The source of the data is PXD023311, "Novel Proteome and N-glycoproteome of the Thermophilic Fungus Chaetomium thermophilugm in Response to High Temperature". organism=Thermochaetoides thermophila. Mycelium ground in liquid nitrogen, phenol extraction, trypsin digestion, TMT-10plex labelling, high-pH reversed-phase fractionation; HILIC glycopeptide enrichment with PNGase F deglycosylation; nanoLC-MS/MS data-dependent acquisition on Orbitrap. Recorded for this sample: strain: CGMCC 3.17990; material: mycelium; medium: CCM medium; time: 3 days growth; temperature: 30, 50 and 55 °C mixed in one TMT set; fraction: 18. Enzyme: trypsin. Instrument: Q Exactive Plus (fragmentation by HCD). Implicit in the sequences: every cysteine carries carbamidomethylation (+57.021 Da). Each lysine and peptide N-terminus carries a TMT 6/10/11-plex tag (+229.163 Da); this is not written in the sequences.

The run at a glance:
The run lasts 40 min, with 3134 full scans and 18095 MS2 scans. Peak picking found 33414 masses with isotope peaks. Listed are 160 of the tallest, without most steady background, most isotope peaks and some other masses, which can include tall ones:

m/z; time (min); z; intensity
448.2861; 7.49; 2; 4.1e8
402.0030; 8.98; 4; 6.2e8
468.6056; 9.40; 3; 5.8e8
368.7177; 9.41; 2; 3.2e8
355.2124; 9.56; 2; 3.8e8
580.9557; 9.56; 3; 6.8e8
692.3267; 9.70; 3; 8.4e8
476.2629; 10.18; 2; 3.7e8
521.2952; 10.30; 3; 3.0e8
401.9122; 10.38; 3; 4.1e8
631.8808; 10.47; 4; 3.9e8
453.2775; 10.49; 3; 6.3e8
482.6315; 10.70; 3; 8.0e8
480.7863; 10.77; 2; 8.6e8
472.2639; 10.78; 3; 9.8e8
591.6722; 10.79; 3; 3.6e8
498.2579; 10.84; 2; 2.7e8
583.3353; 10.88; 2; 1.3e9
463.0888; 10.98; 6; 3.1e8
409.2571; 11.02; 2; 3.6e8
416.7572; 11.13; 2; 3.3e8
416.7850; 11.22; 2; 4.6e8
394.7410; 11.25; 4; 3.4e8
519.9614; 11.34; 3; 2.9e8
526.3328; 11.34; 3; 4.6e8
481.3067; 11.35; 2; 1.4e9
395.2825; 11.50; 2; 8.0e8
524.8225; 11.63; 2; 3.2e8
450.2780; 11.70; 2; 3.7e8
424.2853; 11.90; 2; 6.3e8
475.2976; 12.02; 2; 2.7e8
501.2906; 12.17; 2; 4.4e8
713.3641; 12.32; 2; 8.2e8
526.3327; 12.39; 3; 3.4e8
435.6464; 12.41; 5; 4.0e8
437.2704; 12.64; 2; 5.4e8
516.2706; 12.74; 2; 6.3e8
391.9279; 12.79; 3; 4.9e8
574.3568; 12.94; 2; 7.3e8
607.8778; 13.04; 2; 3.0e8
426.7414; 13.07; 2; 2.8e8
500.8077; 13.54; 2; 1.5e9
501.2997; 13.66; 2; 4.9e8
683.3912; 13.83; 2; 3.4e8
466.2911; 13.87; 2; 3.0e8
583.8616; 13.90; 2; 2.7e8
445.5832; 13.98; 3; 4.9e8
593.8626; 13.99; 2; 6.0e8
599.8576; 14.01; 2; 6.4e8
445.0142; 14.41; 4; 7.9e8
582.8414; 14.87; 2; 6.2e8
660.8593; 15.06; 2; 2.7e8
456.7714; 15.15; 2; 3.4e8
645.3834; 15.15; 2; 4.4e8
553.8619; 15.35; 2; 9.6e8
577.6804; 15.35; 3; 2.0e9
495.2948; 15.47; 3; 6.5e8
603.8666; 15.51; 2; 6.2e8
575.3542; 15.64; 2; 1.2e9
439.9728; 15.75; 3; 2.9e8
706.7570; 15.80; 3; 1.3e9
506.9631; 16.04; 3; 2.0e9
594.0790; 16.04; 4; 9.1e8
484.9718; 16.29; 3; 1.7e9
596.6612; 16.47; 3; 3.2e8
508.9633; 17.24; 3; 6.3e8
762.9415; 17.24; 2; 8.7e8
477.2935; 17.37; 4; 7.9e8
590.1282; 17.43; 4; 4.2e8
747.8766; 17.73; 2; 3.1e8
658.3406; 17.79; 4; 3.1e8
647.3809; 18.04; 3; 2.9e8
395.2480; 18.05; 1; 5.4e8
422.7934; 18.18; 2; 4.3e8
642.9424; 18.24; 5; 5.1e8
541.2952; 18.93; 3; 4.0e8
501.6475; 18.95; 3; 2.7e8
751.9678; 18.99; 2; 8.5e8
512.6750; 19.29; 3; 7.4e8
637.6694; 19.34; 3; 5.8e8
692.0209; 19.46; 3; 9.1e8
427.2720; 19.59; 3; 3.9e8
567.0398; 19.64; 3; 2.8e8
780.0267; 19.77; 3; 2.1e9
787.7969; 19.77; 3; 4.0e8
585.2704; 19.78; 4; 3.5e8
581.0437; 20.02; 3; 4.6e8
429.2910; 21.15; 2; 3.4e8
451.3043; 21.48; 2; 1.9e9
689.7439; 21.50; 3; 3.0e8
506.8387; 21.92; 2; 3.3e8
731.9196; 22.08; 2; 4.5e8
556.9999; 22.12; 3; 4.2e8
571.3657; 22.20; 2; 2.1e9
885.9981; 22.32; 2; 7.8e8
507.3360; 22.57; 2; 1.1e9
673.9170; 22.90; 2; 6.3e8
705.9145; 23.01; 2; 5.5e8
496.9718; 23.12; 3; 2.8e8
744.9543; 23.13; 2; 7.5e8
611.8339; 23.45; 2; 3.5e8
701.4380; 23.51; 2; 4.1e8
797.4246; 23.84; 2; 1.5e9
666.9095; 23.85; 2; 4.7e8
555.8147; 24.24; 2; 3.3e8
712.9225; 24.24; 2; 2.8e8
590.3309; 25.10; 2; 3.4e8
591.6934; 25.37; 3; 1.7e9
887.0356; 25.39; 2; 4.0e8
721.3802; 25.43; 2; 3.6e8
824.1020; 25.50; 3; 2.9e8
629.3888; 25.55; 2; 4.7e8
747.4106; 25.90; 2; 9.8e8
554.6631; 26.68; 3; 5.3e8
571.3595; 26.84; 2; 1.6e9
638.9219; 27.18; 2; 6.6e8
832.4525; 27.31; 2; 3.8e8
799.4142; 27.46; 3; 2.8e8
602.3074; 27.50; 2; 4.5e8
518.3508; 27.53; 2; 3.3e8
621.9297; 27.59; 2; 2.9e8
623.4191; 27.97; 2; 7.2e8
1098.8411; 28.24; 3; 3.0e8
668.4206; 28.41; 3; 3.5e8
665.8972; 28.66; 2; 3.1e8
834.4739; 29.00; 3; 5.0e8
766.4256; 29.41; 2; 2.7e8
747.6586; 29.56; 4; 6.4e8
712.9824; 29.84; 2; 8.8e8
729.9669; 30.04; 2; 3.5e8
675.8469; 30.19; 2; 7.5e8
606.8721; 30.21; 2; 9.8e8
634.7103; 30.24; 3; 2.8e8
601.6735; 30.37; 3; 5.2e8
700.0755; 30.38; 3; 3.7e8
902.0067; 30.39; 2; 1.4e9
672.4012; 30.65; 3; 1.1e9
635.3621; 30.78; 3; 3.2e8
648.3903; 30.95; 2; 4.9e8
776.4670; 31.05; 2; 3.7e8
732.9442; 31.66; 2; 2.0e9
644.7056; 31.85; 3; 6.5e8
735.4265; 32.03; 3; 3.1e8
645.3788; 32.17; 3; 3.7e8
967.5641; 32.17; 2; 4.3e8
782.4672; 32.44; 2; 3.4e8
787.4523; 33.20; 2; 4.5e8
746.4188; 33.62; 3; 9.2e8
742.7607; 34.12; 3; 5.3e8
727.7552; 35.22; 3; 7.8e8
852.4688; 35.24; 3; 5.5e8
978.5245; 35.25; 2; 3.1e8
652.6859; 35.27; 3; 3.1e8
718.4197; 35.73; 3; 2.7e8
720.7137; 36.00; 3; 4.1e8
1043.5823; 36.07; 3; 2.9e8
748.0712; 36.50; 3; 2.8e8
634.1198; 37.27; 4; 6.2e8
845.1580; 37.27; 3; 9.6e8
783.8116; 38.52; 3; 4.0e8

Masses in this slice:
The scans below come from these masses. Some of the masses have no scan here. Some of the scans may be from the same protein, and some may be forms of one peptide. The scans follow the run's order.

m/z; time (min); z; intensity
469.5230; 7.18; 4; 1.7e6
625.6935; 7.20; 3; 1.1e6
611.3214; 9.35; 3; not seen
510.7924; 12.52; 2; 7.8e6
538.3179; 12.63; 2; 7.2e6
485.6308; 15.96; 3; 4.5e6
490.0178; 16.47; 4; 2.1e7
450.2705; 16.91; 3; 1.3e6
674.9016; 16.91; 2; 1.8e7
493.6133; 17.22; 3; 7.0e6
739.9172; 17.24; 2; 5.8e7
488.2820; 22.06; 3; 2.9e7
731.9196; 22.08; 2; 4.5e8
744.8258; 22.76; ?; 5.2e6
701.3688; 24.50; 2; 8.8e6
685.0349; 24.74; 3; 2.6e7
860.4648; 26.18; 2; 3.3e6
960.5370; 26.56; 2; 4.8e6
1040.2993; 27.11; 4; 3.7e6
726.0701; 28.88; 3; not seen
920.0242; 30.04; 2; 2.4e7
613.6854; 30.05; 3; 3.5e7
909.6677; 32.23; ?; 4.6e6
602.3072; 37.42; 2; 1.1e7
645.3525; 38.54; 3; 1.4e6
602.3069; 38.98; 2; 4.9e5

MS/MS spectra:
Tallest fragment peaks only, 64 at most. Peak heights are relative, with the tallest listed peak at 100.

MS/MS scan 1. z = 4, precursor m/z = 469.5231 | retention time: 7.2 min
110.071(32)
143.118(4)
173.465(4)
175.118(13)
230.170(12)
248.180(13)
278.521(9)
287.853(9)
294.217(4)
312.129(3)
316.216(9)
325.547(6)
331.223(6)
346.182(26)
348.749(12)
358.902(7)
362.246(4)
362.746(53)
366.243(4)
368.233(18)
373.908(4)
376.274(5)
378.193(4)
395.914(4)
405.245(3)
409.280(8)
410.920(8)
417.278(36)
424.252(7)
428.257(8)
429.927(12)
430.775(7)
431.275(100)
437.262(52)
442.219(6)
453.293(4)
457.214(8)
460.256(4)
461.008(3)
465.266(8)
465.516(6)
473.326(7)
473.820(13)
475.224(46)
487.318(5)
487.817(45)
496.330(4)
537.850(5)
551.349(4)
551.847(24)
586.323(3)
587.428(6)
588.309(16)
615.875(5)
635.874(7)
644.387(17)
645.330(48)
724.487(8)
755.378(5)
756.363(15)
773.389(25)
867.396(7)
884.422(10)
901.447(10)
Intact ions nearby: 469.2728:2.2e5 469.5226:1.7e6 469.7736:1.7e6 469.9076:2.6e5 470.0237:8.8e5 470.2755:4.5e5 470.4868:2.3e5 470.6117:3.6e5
Peaks accounted for: 175.118 y1; 346.182 y3; 475.224 y4; 588.309 y5; 645.330 y6; 773.389 y7; 901.447 y8; 587.428 b1; 294.217 b1(2+); 724.487 b2; 362.746 b2(2+); 431.275 b3(2+); 287.853 b3(3+); 487.817 b4(2+); 325.547 b4(3+); 551.847 b5(2+); 368.233 b5(3+); 615.875 b6(2+); 410.920 b6(3+); 644.387 b7(2+); 429.927 b7(3+); 457.214 y4-H2O; 755.378 y7-H2O; 756.363 y7-NH3; 378.193 y7-H2O(2+); 884.422 y8-NH3; 442.219 y8-H2O(2+); 635.874 b7-NH3(2+); 465.266 p-NH3(4+); 110.071 immonium H; 230.170 intact tag; 465.516 p-NH3(4+) 13C
Possible sequences:
1. KHHLQQGLEGNR | near certain

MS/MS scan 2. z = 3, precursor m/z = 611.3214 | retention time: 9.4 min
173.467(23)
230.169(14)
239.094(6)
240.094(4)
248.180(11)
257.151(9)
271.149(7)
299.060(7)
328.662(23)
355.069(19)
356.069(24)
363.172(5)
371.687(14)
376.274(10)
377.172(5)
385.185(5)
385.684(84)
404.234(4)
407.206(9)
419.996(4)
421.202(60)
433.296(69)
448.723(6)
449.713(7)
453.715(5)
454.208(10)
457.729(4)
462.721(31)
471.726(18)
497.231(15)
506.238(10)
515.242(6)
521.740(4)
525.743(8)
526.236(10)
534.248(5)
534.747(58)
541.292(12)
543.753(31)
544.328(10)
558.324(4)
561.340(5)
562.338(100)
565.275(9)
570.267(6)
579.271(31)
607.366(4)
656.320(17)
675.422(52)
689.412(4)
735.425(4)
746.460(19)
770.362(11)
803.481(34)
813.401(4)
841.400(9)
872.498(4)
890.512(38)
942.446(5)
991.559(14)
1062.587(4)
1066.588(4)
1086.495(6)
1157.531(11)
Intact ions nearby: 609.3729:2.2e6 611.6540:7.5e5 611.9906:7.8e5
Peaks accounted for: 376.274 y1; 433.296 y2; 562.338 y3; 675.422 y4; 746.460 y5; 803.481 y6; 890.512 y7; 991.559 y8; 1062.587 y9; 404.234 b2; 541.292 b3; 271.149 b3(2+); 656.320 b4; 328.662 b4(2+); 770.362 b5; 385.684 b5(2+); 841.400 b6; 421.202 b6(2+); 942.446 b7; 471.726 b7(2+); 515.242 b8(2+); 1086.495 b9; 543.753 b9(2+); 1157.531 b10; 579.271 b10(2+); 544.328 y3-H2O; 872.498 y7-H2O; 377.172 b5-NH3(2+); 462.721 b7-H2O(2+); 506.238 b8-H2O(2+); 534.747 b9-H2O(2+); 570.267 b10-H2O(2+); 813.401 a6; 230.169 intact tag
Possible sequences:
1. SSHDNATSGAIEGK | near certain

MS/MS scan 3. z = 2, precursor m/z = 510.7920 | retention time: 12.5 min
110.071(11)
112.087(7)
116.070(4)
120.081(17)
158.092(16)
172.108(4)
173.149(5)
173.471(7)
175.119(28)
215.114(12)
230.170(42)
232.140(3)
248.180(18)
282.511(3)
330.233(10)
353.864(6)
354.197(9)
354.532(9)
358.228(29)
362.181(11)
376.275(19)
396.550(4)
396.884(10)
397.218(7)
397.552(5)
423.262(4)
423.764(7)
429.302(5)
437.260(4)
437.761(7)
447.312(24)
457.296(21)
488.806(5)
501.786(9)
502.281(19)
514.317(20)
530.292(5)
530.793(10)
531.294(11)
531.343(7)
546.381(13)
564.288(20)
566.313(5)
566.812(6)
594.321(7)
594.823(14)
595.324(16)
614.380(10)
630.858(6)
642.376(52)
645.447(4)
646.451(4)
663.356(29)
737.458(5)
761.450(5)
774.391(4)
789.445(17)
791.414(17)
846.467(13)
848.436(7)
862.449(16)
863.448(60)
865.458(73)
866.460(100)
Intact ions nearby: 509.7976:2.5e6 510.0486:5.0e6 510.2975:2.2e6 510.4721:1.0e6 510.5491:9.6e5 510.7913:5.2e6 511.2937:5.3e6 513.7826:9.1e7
Peaks accounted for: 175.119 y1; 232.140 y2; 564.288 y5; 663.356 y6; 358.228 b1; 457.296 b2; 514.317 b3; 642.376 b4; 789.445 b5; 846.467 b6; 158.092 y1-NH3; 215.114 y2-NH3; 362.181 y3-NH3; 330.233 a1; 429.302 a2; 614.380 a4; 761.450 a5; 501.786 p-H2O(2+); 502.281 p-NH3(2+); 112.087 immonium R-NH3; 120.081 immonium F; 230.170 intact tag
Possible sequences:
1. QVGQFGR | near certain

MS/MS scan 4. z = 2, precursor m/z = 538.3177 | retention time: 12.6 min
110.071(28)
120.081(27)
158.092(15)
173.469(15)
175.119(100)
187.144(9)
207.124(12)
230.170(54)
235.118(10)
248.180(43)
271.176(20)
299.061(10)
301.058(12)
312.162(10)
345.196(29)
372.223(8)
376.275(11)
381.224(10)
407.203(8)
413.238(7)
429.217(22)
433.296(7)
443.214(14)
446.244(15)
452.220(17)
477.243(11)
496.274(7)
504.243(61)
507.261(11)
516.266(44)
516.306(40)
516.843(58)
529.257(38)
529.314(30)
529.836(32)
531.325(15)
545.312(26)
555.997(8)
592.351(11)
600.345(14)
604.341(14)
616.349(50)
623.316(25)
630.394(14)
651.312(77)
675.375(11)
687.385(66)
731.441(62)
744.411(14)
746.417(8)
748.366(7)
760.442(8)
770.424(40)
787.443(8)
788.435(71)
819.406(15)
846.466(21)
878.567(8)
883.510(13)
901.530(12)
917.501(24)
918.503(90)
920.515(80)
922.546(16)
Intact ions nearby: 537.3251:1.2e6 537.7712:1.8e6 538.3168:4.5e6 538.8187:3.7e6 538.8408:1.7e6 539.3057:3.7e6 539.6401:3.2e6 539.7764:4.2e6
Peaks accounted for: 175.119 y1; 531.325 y5; 630.394 y6; 731.441 y7; 345.196 b1; 446.244 b2; 545.312 b3; 616.349 b4; 687.385 b5; 788.435 b6; 158.092 y1-NH3; 271.176 y2-NH3; 372.223 y3-NH3; 770.424 b6-H2O; 883.510 b7-H2O; 760.442 a6; 529.314 p-H2O(2+); 230.170 intact tag
Possible sequences:
1. DTVAATIR | near certain

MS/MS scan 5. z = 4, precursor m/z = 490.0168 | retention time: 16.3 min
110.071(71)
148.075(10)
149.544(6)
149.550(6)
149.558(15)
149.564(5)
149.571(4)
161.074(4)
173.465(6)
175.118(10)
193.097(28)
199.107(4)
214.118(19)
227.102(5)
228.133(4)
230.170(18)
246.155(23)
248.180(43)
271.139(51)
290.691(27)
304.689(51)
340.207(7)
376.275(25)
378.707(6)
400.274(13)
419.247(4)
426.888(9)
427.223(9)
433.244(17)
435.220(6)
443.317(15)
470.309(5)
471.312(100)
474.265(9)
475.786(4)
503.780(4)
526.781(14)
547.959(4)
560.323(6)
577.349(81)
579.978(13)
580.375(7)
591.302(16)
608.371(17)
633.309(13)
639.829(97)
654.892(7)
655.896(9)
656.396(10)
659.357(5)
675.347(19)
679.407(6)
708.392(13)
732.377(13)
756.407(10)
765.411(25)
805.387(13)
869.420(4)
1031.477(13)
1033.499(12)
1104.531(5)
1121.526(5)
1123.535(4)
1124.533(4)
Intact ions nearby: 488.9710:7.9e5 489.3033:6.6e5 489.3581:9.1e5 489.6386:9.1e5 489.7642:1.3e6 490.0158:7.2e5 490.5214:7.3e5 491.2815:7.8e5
Peaks accounted for: -
Possible sequences: unknown

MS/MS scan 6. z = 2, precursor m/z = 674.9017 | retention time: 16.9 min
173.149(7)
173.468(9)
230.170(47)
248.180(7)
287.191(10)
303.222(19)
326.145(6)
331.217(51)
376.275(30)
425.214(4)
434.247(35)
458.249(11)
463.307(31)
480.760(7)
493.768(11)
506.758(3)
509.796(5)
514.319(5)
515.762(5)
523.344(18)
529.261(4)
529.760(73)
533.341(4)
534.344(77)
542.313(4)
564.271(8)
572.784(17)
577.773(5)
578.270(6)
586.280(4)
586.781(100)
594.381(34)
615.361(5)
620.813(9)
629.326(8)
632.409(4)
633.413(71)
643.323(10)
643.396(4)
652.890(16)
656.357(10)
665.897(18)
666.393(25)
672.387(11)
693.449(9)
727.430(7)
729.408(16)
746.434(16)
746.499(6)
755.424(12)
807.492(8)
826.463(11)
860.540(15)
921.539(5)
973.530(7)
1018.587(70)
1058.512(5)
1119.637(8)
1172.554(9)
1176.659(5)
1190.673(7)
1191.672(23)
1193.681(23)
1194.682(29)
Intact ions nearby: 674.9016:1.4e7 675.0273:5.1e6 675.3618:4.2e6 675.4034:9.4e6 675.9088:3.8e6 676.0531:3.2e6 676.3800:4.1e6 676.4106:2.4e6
Peaks accounted for: 376.275 y1; 523.344 y2; 594.381 y3; 693.449 y4; 807.492 y5; 921.539 y6; 1018.587 y7; 509.796 y7(2+); 331.217 b1; 542.313 b3; 656.357 b4; 755.424 b5; 826.463 b6; 973.530 b7; 303.222 a1; 514.319 a3; 727.430 a5; 665.897 p-H2O(2+); 666.393 p-NH3(2+); 326.145 internal-PNN; 425.214 internal-PNNV; 643.323 internal-PNNVAF; 230.170 intact tag
Possible sequences:
1. TPNNVAFK | near certain

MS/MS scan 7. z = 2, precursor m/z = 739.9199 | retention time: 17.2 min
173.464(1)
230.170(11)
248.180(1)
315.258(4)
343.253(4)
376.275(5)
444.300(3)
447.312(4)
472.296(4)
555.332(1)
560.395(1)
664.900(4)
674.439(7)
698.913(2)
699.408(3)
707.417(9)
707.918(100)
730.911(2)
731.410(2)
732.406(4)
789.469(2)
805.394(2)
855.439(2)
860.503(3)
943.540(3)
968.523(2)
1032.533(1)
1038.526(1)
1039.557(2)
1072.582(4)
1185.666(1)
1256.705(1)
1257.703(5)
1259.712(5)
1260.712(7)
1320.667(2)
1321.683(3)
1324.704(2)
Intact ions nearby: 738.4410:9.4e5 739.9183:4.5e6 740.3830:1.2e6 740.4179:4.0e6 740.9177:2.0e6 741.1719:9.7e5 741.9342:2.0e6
Peaks accounted for: 376.275 y1; 447.312 y2; 560.395 y3; 674.439 y4; 789.469 y5; 860.503 y6; 343.253 b1; 472.296 b2; 805.394 b5; 943.540 y7-CH4SO; 1072.582 y8-CH4SO; 555.332 b3-CH4SO; 855.439 b6-CH4SO; 968.523 b7-CH4SO; 1039.557 b8-CH4SO; 315.258 a1; 444.300 a2; 707.918 p-CH4SO(2+); 730.911 p-H2O(2+); 731.410 p-NH3(2+); 230.170 intact tag
Possible sequences:
1. IEM(ox)ADNLAK | near certain

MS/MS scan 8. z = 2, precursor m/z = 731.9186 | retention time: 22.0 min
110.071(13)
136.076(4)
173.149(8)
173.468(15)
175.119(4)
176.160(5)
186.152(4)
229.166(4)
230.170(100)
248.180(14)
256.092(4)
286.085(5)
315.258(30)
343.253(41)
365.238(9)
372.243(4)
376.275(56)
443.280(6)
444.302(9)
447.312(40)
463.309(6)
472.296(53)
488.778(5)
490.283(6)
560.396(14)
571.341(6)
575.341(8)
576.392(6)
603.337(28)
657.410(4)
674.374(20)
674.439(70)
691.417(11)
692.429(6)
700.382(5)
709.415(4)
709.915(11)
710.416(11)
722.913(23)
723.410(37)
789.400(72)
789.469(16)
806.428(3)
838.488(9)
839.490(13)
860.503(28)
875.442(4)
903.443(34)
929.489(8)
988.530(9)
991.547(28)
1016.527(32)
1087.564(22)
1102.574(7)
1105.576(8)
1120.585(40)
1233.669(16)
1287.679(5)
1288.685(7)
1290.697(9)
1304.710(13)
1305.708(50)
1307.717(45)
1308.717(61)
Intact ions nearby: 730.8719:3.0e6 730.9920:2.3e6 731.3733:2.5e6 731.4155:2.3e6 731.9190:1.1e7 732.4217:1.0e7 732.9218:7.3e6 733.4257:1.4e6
Relative to scan 7, this peptide measures about 16.00 Da lighter. Shared peaks include that scan's b1, b2, y1, y2, y3, y4, y5 and y6. Shifted by that mass: that scan's b5 to 789.400.
Peaks accounted for: 376.275 y1; 447.312 y2; 560.396 y3; 674.439 y4; 789.469 y5; 860.503 y6; 991.547 y7; 1120.585 y8; 343.253 b1; 472.296 b2; 603.337 b3; 674.374 b4; 789.400 b5; 903.443 b6; 1016.527 b7; 1087.564 b8; 657.410 y4-NH3; 1102.574 y8-H2O; 315.258 a1; 444.302 a2; 575.341 a3; 988.530 a7; 722.913 p-H2O(2+); 723.410 p-NH3(2+); 230.170 intact tag
Possible sequences:
1. IEMADNLAK | near certain

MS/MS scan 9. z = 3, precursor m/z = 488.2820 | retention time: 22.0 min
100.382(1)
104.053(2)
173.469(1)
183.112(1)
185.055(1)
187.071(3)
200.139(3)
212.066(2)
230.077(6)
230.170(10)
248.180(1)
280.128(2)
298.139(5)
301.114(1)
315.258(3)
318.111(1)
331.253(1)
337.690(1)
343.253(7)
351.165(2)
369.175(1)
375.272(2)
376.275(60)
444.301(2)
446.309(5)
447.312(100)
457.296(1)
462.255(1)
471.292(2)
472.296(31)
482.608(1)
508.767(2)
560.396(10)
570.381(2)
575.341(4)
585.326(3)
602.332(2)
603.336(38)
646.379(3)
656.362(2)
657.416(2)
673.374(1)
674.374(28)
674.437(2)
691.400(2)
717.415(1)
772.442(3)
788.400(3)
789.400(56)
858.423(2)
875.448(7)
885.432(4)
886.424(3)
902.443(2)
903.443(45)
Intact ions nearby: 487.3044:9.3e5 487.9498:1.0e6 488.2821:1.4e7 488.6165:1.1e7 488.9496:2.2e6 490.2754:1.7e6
The same neutral mass as scan 8, at another charge and at about the same time. The peaks in common include that scan's b3, b4, b5, b6, y1, y2, y3 and y4.
Peaks accounted for: 376.275 y1; 447.312 y2; 560.396 y3; 674.437 y4; 343.253 b1; 472.296 b2; 603.336 b3; 674.374 b4; 789.400 b5; 903.443 b6; 657.416 y4-NH3; 772.442 y5-NH3; 585.326 b3-H2O; 656.362 b4-H2O; 885.432 b6-H2O; 886.424 b6-NH3; 315.258 a1; 444.301 a2; 575.341 a3; 646.379 a4; 875.448 a6; 482.608 p-NH3(3+); 187.071 internal-AD; 230.077 internal-DN; 301.114 internal-ADN; 318.111 internal-MAD; 104.053 immonium M; 230.170 intact tag
Possible sequences:
1. IEMADNLAK | near certain

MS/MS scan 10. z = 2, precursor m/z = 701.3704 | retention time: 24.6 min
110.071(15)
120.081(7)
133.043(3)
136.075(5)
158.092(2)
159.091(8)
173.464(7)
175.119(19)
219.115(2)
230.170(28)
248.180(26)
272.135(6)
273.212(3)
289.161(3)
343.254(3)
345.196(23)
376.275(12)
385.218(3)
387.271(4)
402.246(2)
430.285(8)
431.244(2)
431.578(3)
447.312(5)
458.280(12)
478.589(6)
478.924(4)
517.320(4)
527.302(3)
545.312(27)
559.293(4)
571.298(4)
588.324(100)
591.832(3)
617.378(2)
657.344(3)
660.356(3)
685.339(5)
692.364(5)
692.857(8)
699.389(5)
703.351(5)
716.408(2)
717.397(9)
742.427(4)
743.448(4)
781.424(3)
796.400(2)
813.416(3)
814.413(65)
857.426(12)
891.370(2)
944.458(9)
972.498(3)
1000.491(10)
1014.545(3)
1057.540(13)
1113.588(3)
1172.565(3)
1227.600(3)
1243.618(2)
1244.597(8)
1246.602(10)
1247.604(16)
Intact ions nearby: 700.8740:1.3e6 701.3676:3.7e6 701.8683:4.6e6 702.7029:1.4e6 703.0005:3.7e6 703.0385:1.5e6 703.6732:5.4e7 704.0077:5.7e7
Peaks accounted for: -
Possible sequences: no reliable match

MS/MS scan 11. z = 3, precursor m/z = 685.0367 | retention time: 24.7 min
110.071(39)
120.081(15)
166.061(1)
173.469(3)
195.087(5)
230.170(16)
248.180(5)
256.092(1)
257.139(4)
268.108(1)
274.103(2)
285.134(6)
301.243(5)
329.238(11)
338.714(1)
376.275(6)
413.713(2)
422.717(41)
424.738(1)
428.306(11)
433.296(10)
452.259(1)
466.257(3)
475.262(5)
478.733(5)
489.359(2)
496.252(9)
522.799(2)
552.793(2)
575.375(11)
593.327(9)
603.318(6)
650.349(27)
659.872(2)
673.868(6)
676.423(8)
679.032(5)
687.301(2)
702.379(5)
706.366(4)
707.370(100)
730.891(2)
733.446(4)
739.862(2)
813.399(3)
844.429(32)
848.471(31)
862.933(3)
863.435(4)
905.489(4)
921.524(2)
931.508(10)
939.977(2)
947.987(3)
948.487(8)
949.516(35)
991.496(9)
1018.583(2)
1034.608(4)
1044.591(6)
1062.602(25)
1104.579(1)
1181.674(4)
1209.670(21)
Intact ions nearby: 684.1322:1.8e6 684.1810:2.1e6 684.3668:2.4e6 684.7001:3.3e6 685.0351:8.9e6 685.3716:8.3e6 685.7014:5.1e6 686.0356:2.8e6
Peaks accounted for: 376.275 y1; 433.296 y2; 593.327 y3; 650.349 y4; 707.370 y5; 844.429 y6; 422.717 y6(2+); 991.496 y7; 496.252 y7(2+); 1104.579 y8; 552.793 y8(2+); 603.318 y9(2+); 739.862 y12(2+); 813.399 y13(2+); 862.933 y14(2+); 329.238 b1; 428.306 b2; 575.375 b3; 676.423 b4; 733.446 b5; 848.471 b6; 949.516 b7; 1062.602 b8; 1209.670 b9; 673.868 b10(2+); 702.379 b11(2+); 730.891 b12(2+); 931.508 b7-H2O; 1044.591 b8-H2O; 301.243 a1; 921.524 a7; 1034.608 a8; 1181.674 a9; 679.032 p-H2O(3+); 195.087 internal-HG; 256.092 internal-TGD-H2O; 257.139 internal-FH-CO; 274.103 internal-TGD; 285.134 internal-FH; 110.071 immonium H; 120.081 immonium F; 230.170 intact tag; 863.435 y14(2+) 13C
Possible sequences:
1. VVFTGDTLFHGGCGK | near certain

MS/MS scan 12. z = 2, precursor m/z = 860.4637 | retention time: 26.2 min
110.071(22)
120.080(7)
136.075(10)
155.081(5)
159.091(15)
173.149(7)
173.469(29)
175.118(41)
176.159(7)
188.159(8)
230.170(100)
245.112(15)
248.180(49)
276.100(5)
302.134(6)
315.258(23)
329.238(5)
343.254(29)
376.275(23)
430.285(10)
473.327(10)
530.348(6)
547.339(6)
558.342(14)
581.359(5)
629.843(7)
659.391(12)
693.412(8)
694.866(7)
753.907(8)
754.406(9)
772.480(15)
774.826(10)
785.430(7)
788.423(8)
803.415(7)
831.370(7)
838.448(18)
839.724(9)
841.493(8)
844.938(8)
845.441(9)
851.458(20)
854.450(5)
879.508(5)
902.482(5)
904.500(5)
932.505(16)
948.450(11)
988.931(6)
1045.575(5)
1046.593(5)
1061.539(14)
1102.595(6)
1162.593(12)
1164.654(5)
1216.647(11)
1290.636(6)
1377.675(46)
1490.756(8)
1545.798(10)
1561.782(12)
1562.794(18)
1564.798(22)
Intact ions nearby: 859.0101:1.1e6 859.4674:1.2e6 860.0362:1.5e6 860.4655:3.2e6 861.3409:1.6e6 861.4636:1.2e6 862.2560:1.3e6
Peaks accounted for: 175.118 y1; 788.423 y7; 948.450 y8; 1061.539 y9; 1162.593 y10; 1290.636 y11; 1377.675 y12; 343.254 b1; 430.285 b2; 558.342 b3; 659.391 b4; 772.480 b5; 932.505 b6; 1216.647 b9; 1545.798 b12; 315.258 a1; 530.348 a3; 851.458 p-H2O(2+); 230.170 intact tag
Possible sequences:
1. ISQTLCLGNLTDR | near certain

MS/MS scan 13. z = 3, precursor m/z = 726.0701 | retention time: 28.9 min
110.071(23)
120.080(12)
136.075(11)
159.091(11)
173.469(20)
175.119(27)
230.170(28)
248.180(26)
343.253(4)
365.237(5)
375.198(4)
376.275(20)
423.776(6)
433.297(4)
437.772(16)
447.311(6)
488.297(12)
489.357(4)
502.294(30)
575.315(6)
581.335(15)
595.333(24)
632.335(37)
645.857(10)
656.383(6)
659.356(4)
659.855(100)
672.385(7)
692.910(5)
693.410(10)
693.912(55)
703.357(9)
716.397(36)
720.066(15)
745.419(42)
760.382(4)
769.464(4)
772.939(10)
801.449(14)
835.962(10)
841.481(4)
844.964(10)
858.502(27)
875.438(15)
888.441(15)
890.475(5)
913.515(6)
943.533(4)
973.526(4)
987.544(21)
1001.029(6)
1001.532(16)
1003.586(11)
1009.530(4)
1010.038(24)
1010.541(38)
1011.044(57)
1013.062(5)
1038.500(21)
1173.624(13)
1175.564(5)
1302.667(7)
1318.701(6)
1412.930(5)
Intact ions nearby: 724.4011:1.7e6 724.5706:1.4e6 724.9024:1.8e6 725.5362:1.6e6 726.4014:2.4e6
Peaks accounted for: 175.119 y1; 375.198 y3; 575.315 y5; 632.335 y6; 745.419 y7; 858.502 y8; 987.544 y9; 1173.624 y10; 1302.667 y11; 437.772 b4(2+); 1003.586 b5; 502.294 b5(2+); 595.333 b6(2+); 1318.701 b7; 659.855 b7(2+); 716.397 b8(2+); 772.939 b9(2+); 801.449 b10(2+); 844.964 b11(2+); 841.481 y8-NH3; 835.962 b11-H2O(2+); 720.066 p-H2O(3+); 159.091 immonium W; 230.170 intact tag
Possible sequences:
1. KSAEEWEILGSLAER | near certain

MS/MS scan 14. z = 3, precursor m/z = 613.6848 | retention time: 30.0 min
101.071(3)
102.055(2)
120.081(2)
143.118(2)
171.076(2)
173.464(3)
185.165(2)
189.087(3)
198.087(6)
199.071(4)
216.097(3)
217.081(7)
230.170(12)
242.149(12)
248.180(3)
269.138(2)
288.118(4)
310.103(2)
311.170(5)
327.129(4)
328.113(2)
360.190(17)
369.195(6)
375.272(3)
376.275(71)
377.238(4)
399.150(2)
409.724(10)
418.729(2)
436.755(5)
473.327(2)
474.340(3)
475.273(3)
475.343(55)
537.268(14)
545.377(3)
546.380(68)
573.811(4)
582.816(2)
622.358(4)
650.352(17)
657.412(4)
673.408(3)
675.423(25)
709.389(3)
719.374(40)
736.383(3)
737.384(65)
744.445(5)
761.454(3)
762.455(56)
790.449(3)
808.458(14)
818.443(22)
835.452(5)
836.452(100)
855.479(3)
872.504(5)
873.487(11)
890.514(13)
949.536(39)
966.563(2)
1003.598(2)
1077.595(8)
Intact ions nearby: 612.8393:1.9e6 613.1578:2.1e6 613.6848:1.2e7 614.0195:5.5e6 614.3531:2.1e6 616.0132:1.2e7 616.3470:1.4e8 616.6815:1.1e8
Peaks accounted for: 376.275 y1; 475.343 y2; 546.380 y3; 675.423 y4; 762.455 y5; 890.514 y6; 1003.598 y7; 377.238 b1; 537.268 b2; 650.352 b3; 737.384 b4; 836.452 b5; 949.536 b6; 1077.595 b7; 657.412 y4-H2O; 744.445 y5-H2O; 872.504 y6-H2O; 873.487 y6-NH3; 436.755 y6-H2O(2+); 719.374 b4-H2O; 818.443 b5-H2O; 622.358 a3; 709.389 a4; 808.458 a5; 189.087 internal-SE-CO; 198.087 internal-QS-H2O; 199.071 internal-SE-H2O; 216.097 internal-QS; 217.081 internal-SE; 242.149 internal-LQ; 288.118 internal-SEA; 101.071 immonium Q; 102.055 immonium E; 120.081 immonium F; 230.170 intact tag
Possible sequences:
1. FCLSVLQSEAVK | near certain

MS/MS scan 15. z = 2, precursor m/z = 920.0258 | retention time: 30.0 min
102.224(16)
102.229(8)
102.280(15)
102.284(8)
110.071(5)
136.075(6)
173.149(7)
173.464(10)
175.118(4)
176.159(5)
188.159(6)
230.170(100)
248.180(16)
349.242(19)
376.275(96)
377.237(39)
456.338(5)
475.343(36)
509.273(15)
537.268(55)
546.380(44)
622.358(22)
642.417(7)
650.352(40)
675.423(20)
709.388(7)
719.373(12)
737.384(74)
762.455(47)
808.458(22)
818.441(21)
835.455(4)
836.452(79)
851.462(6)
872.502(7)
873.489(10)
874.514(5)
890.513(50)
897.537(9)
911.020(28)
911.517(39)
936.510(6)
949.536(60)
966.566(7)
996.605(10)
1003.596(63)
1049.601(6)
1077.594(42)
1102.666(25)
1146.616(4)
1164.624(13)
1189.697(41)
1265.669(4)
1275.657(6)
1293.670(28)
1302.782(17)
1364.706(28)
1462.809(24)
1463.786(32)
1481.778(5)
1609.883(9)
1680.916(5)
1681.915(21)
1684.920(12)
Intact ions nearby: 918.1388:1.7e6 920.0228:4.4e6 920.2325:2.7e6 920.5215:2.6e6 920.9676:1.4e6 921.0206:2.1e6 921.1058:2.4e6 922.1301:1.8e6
Same neutral mass as scan 14, at another charge and at about the same time. Shared peaks include that scan's b7, y1, y2, y3, y4, y5, y6 and y7.
Peaks accounted for: 376.275 y1; 475.343 y2; 546.380 y3; 675.423 y4; 762.455 y5; 890.513 y6; 1003.596 y7; 1102.666 y8; 1189.697 y9; 1302.782 y10; 1462.809 y11; 377.237 b1; 537.268 b2; 650.352 b3; 737.384 b4; 836.452 b5; 949.536 b6; 1077.594 b7; 1164.624 b8; 1293.670 b9; 1364.706 b10; 1463.786 b11; 872.502 y6-H2O; 873.489 y6-NH3; 719.373 b4-H2O; 818.441 b5-H2O; 1146.616 b8-H2O; 1275.657 b9-H2O; 349.242 a1; 509.273 a2; 622.358 a3; 709.388 a4; 808.458 a5; 1049.601 a7; 1265.669 a9; 911.020 p-H2O(2+); 911.517 p-NH3(2+); 230.170 intact tag
Possible sequences:
1. FCLSVLQSEAVK | near certain

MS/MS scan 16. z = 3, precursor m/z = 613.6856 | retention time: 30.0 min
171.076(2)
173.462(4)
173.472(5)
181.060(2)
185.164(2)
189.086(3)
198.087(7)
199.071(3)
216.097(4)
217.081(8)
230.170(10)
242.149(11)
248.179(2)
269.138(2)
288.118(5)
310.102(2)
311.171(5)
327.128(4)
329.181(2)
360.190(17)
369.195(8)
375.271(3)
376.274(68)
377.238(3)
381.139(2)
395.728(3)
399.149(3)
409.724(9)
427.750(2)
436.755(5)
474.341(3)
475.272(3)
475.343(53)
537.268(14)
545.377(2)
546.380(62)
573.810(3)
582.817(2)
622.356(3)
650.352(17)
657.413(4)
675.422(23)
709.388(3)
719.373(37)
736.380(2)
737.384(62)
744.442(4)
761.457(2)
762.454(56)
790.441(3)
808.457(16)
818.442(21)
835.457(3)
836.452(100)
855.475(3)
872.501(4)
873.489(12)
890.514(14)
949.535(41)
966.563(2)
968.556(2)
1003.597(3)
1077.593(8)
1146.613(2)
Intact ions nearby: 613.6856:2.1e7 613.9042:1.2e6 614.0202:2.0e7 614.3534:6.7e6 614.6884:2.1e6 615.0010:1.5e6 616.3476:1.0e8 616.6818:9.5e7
The same neutral mass as scan 15, at another charge and at about the same time. Shared peaks include scan 15's b7, y1, y2, y3, y4, y5, y6 and y7.
Peaks accounted for: 376.274 y1; 475.343 y2; 546.380 y3; 675.422 y4; 762.454 y5; 890.514 y6; 1003.597 y7; 377.238 b1; 537.268 b2; 650.352 b3; 737.384 b4; 836.452 b5; 949.535 b6; 1077.593 b7; 657.413 y4-H2O; 744.442 y5-H2O; 872.501 y6-H2O; 873.489 y6-NH3; 436.755 y6-H2O(2+); 719.373 b4-H2O; 818.442 b5-H2O; 1146.613 b8-H2O; 622.356 a3; 709.388 a4; 808.457 a5; 189.086 internal-SE-CO; 198.087 internal-QS-H2O; 199.071 internal-SE-H2O; 216.097 internal-QS; 217.081 internal-SE; 242.149 internal-LQ; 288.118 internal-SEA; 311.171 internal-LQS-H2O; 329.181 internal-LQS; 230.170 intact tag
Possible sequences:
1. FCLSVLQSEAVK | near certain

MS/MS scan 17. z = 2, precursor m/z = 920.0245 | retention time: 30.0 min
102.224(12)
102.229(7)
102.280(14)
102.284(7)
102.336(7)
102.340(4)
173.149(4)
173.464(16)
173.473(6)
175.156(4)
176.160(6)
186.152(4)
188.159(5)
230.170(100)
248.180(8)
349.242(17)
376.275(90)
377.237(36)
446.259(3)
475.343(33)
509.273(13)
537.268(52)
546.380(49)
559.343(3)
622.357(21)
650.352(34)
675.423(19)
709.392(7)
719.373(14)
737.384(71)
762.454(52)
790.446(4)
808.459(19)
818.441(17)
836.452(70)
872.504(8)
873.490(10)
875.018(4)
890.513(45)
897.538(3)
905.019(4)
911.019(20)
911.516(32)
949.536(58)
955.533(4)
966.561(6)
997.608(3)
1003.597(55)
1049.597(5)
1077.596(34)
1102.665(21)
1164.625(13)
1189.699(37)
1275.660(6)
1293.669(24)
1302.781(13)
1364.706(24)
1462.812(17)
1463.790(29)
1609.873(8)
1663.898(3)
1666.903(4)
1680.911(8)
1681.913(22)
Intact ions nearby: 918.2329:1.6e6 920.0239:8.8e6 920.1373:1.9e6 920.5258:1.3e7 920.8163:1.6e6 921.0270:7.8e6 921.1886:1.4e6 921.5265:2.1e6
The same neutral mass as scan 16, in a different charge state and at about the same time. The peaks in common include that scan's b7, y1, y2, y3, y4, y5, y6 and y7.
Peaks accounted for: 376.275 y1; 475.343 y2; 546.380 y3; 675.423 y4; 762.454 y5; 890.513 y6; 1003.597 y7; 1102.665 y8; 1189.699 y9; 1302.781 y10; 1462.812 y11; 377.237 b1; 537.268 b2; 650.352 b3; 737.384 b4; 836.452 b5; 949.536 b6; 1077.596 b7; 1164.625 b8; 1293.669 b9; 1364.706 b10; 872.504 y6-H2O; 873.490 y6-NH3; 719.373 b4-H2O; 818.441 b5-H2O; 1275.660 b9-H2O; 349.242 a1; 509.273 a2; 622.357 a3; 709.392 a4; 808.459 a5; 1049.597 a7; 911.019 p-H2O(2+); 911.516 p-NH3(2+); 230.170 intact tag
Possible sequences:
1. FCLSVLQSEAVK | near certain

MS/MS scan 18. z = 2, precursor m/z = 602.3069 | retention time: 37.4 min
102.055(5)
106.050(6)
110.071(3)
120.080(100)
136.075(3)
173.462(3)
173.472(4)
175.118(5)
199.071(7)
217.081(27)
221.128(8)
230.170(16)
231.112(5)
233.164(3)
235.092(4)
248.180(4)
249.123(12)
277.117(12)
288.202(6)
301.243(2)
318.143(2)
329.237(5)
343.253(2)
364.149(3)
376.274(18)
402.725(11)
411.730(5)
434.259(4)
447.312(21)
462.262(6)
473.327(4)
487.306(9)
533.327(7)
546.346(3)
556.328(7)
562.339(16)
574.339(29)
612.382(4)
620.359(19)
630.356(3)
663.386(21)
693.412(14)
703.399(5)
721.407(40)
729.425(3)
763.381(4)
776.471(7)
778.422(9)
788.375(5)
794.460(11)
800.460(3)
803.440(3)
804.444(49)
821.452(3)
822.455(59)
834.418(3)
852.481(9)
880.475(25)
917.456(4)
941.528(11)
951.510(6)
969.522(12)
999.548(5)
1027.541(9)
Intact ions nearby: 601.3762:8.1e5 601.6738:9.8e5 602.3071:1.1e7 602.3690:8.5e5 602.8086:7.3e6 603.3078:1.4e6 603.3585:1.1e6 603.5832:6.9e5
Peaks accounted for: 106.050 y1; 235.092 y2; 329.237 b1; 487.306 b3; 574.339 b4; 721.407 b5; 822.455 b6; 969.522 b7; 217.081 y2-H2O; 364.149 y3-H2O; 556.328 b4-H2O; 703.399 b5-H2O; 804.444 b6-H2O; 951.510 b7-H2O; 301.243 a1; 546.346 a4; 693.412 a5; 794.460 a6; 941.528 a7; 221.128 internal-FT-CO; 231.112 internal-FT-H2O; 249.123 internal-FT; 277.117 internal-FE; 102.055 immonium E; 120.080 immonium F; 230.170 intact tag
Possible sequences:
1. VGTSFTFES | near certain

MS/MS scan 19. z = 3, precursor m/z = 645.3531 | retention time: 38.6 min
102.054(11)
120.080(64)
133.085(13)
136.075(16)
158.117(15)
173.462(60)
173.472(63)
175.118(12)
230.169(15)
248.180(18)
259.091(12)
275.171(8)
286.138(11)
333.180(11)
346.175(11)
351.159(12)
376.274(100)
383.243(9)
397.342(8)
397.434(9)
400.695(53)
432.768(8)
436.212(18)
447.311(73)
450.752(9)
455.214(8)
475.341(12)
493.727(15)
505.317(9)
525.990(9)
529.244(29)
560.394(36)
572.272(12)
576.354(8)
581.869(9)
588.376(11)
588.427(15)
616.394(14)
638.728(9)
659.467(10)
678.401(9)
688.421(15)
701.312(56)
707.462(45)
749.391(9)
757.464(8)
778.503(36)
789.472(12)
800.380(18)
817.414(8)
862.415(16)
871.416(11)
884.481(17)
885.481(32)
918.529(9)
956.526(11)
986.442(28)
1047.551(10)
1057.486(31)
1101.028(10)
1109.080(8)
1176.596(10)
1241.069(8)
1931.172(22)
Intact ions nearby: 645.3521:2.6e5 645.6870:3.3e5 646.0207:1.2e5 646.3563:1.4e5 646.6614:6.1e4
Peaks accounted for: -
Possible sequences: not identified

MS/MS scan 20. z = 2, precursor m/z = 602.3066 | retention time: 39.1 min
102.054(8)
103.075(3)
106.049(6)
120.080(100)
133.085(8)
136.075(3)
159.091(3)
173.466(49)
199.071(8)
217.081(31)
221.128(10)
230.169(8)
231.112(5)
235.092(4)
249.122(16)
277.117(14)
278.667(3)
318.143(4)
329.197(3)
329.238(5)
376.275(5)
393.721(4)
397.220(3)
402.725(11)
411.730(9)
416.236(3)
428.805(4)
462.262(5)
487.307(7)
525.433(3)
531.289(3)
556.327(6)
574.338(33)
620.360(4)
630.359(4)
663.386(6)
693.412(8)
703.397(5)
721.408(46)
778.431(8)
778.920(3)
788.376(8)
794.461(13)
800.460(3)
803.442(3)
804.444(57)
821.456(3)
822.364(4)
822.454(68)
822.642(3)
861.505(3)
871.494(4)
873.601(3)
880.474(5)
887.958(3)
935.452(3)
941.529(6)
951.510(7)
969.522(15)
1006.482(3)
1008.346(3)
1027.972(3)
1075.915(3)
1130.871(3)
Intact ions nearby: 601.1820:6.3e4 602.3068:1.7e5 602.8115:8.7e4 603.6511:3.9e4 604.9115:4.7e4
The same precursor as scan 18, but 2 min later. Shared peaks include that scan's b1, b3, b4, b5, b6, b7, y1 and y2.
Peaks accounted for: 106.049 y1; 235.092 y2; 329.238 b1; 487.307 b3; 574.338 b4; 721.408 b5; 822.454 b6; 969.522 b7; 217.081 y2-H2O; 556.327 b4-H2O; 703.397 b5-H2O; 804.444 b6-H2O; 951.510 b7-H2O; 693.412 a5; 794.461 a6; 941.529 a7; 221.128 internal-FT-CO; 231.112 internal-FT-H2O; 249.122 internal-FT; 277.117 internal-FE; 102.054 immonium E; 120.080 immonium F; 230.169 intact tag
Possible sequences:
1. VGTSFTFES | near certain

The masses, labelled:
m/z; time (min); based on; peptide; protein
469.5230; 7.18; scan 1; KHHLQQGLEGNR; hydroxyacylglutathione hydrolase (G0SGE8)
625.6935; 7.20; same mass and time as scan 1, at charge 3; KHHLQQGLEGNR; hydroxyacylglutathione hydrolase (G0SGE8)
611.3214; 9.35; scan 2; SSHDNATSGAIEGK; Mitochondrial outer membrane protein porin (G0SEB1)
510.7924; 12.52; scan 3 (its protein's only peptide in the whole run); QVGQFGR; Uncharacterized protein (G0RYS0) (rests on one peptide)
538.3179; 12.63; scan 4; DTVAATIR; Bud site selection protein (G0S724)
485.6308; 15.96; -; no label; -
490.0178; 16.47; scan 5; no label; -
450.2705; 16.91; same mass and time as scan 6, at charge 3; TPNNVAFK; Mitochondrial outer membrane protein porin (G0SEB1)
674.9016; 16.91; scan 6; TPNNVAFK; Mitochondrial outer membrane protein porin (G0SEB1)
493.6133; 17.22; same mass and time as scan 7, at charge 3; IEM(ox)ADNLAK; Mitochondrial outer membrane protein porin (G0SEB1)
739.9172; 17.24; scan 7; IEM(ox)ADNLAK; Mitochondrial outer membrane protein porin (G0SEB1)
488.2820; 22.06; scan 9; IEMADNLAK; Mitochondrial outer membrane protein porin (G0SEB1)
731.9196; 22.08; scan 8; IEMADNLAK; Mitochondrial outer membrane protein porin (G0SEB1)
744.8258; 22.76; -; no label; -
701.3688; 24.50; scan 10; no label; -
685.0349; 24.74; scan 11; VVFTGDTLFHGGCGK; hydroxyacylglutathione hydrolase (G0SGE8)
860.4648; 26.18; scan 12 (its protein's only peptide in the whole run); ISQTLCLGNLTDR; Vacuolar protein sorting-associated protein 29 (G0RZB5) (rests on one peptide)
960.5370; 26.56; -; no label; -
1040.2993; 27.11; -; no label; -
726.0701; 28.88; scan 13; KSAEEWEILGSLAER; Bud site selection protein (G0S724)
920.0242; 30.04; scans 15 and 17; FCLSVLQSEAVK; hydroxyacylglutathione hydrolase (G0SGE8)
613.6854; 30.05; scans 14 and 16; FCLSVLQSEAVK; hydroxyacylglutathione hydrolase (G0SGE8)
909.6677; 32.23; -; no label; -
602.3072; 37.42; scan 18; VGTSFTFES; Mitochondrial outer membrane protein porin (G0SEB1)
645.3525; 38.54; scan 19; no label; -
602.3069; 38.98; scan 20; VGTSFTFES; Mitochondrial outer membrane protein porin (G0SEB1)

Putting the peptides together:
- Scans 1, 11, 14, 15, 16 and 17: 3 peptides of hydroxyacylglutathione hydrolase (CTHT_0066070, G0SGE8, Chaetomium thermophilum). These scans cover residues 133-147, 186-197 and 454-465 of its 511 residues.
- Scans 2, 6, 7, 8, 9, 18 and 20: 4 peptides of Mitochondrial outer membrane protein porin (CTHT_0063120, G0SEB1, Chaetomium thermophilum). These scans cover residues 35-42, 47-60, 84-92 and 275-283 of its 283 residues.
- Scans 4 and 13: 2 peptides of Bud site selection protein (CTHT_0035890, G0S724, Chaetomium thermophilum). These scans cover residues 567-581 and 621-628 of its 694 residues.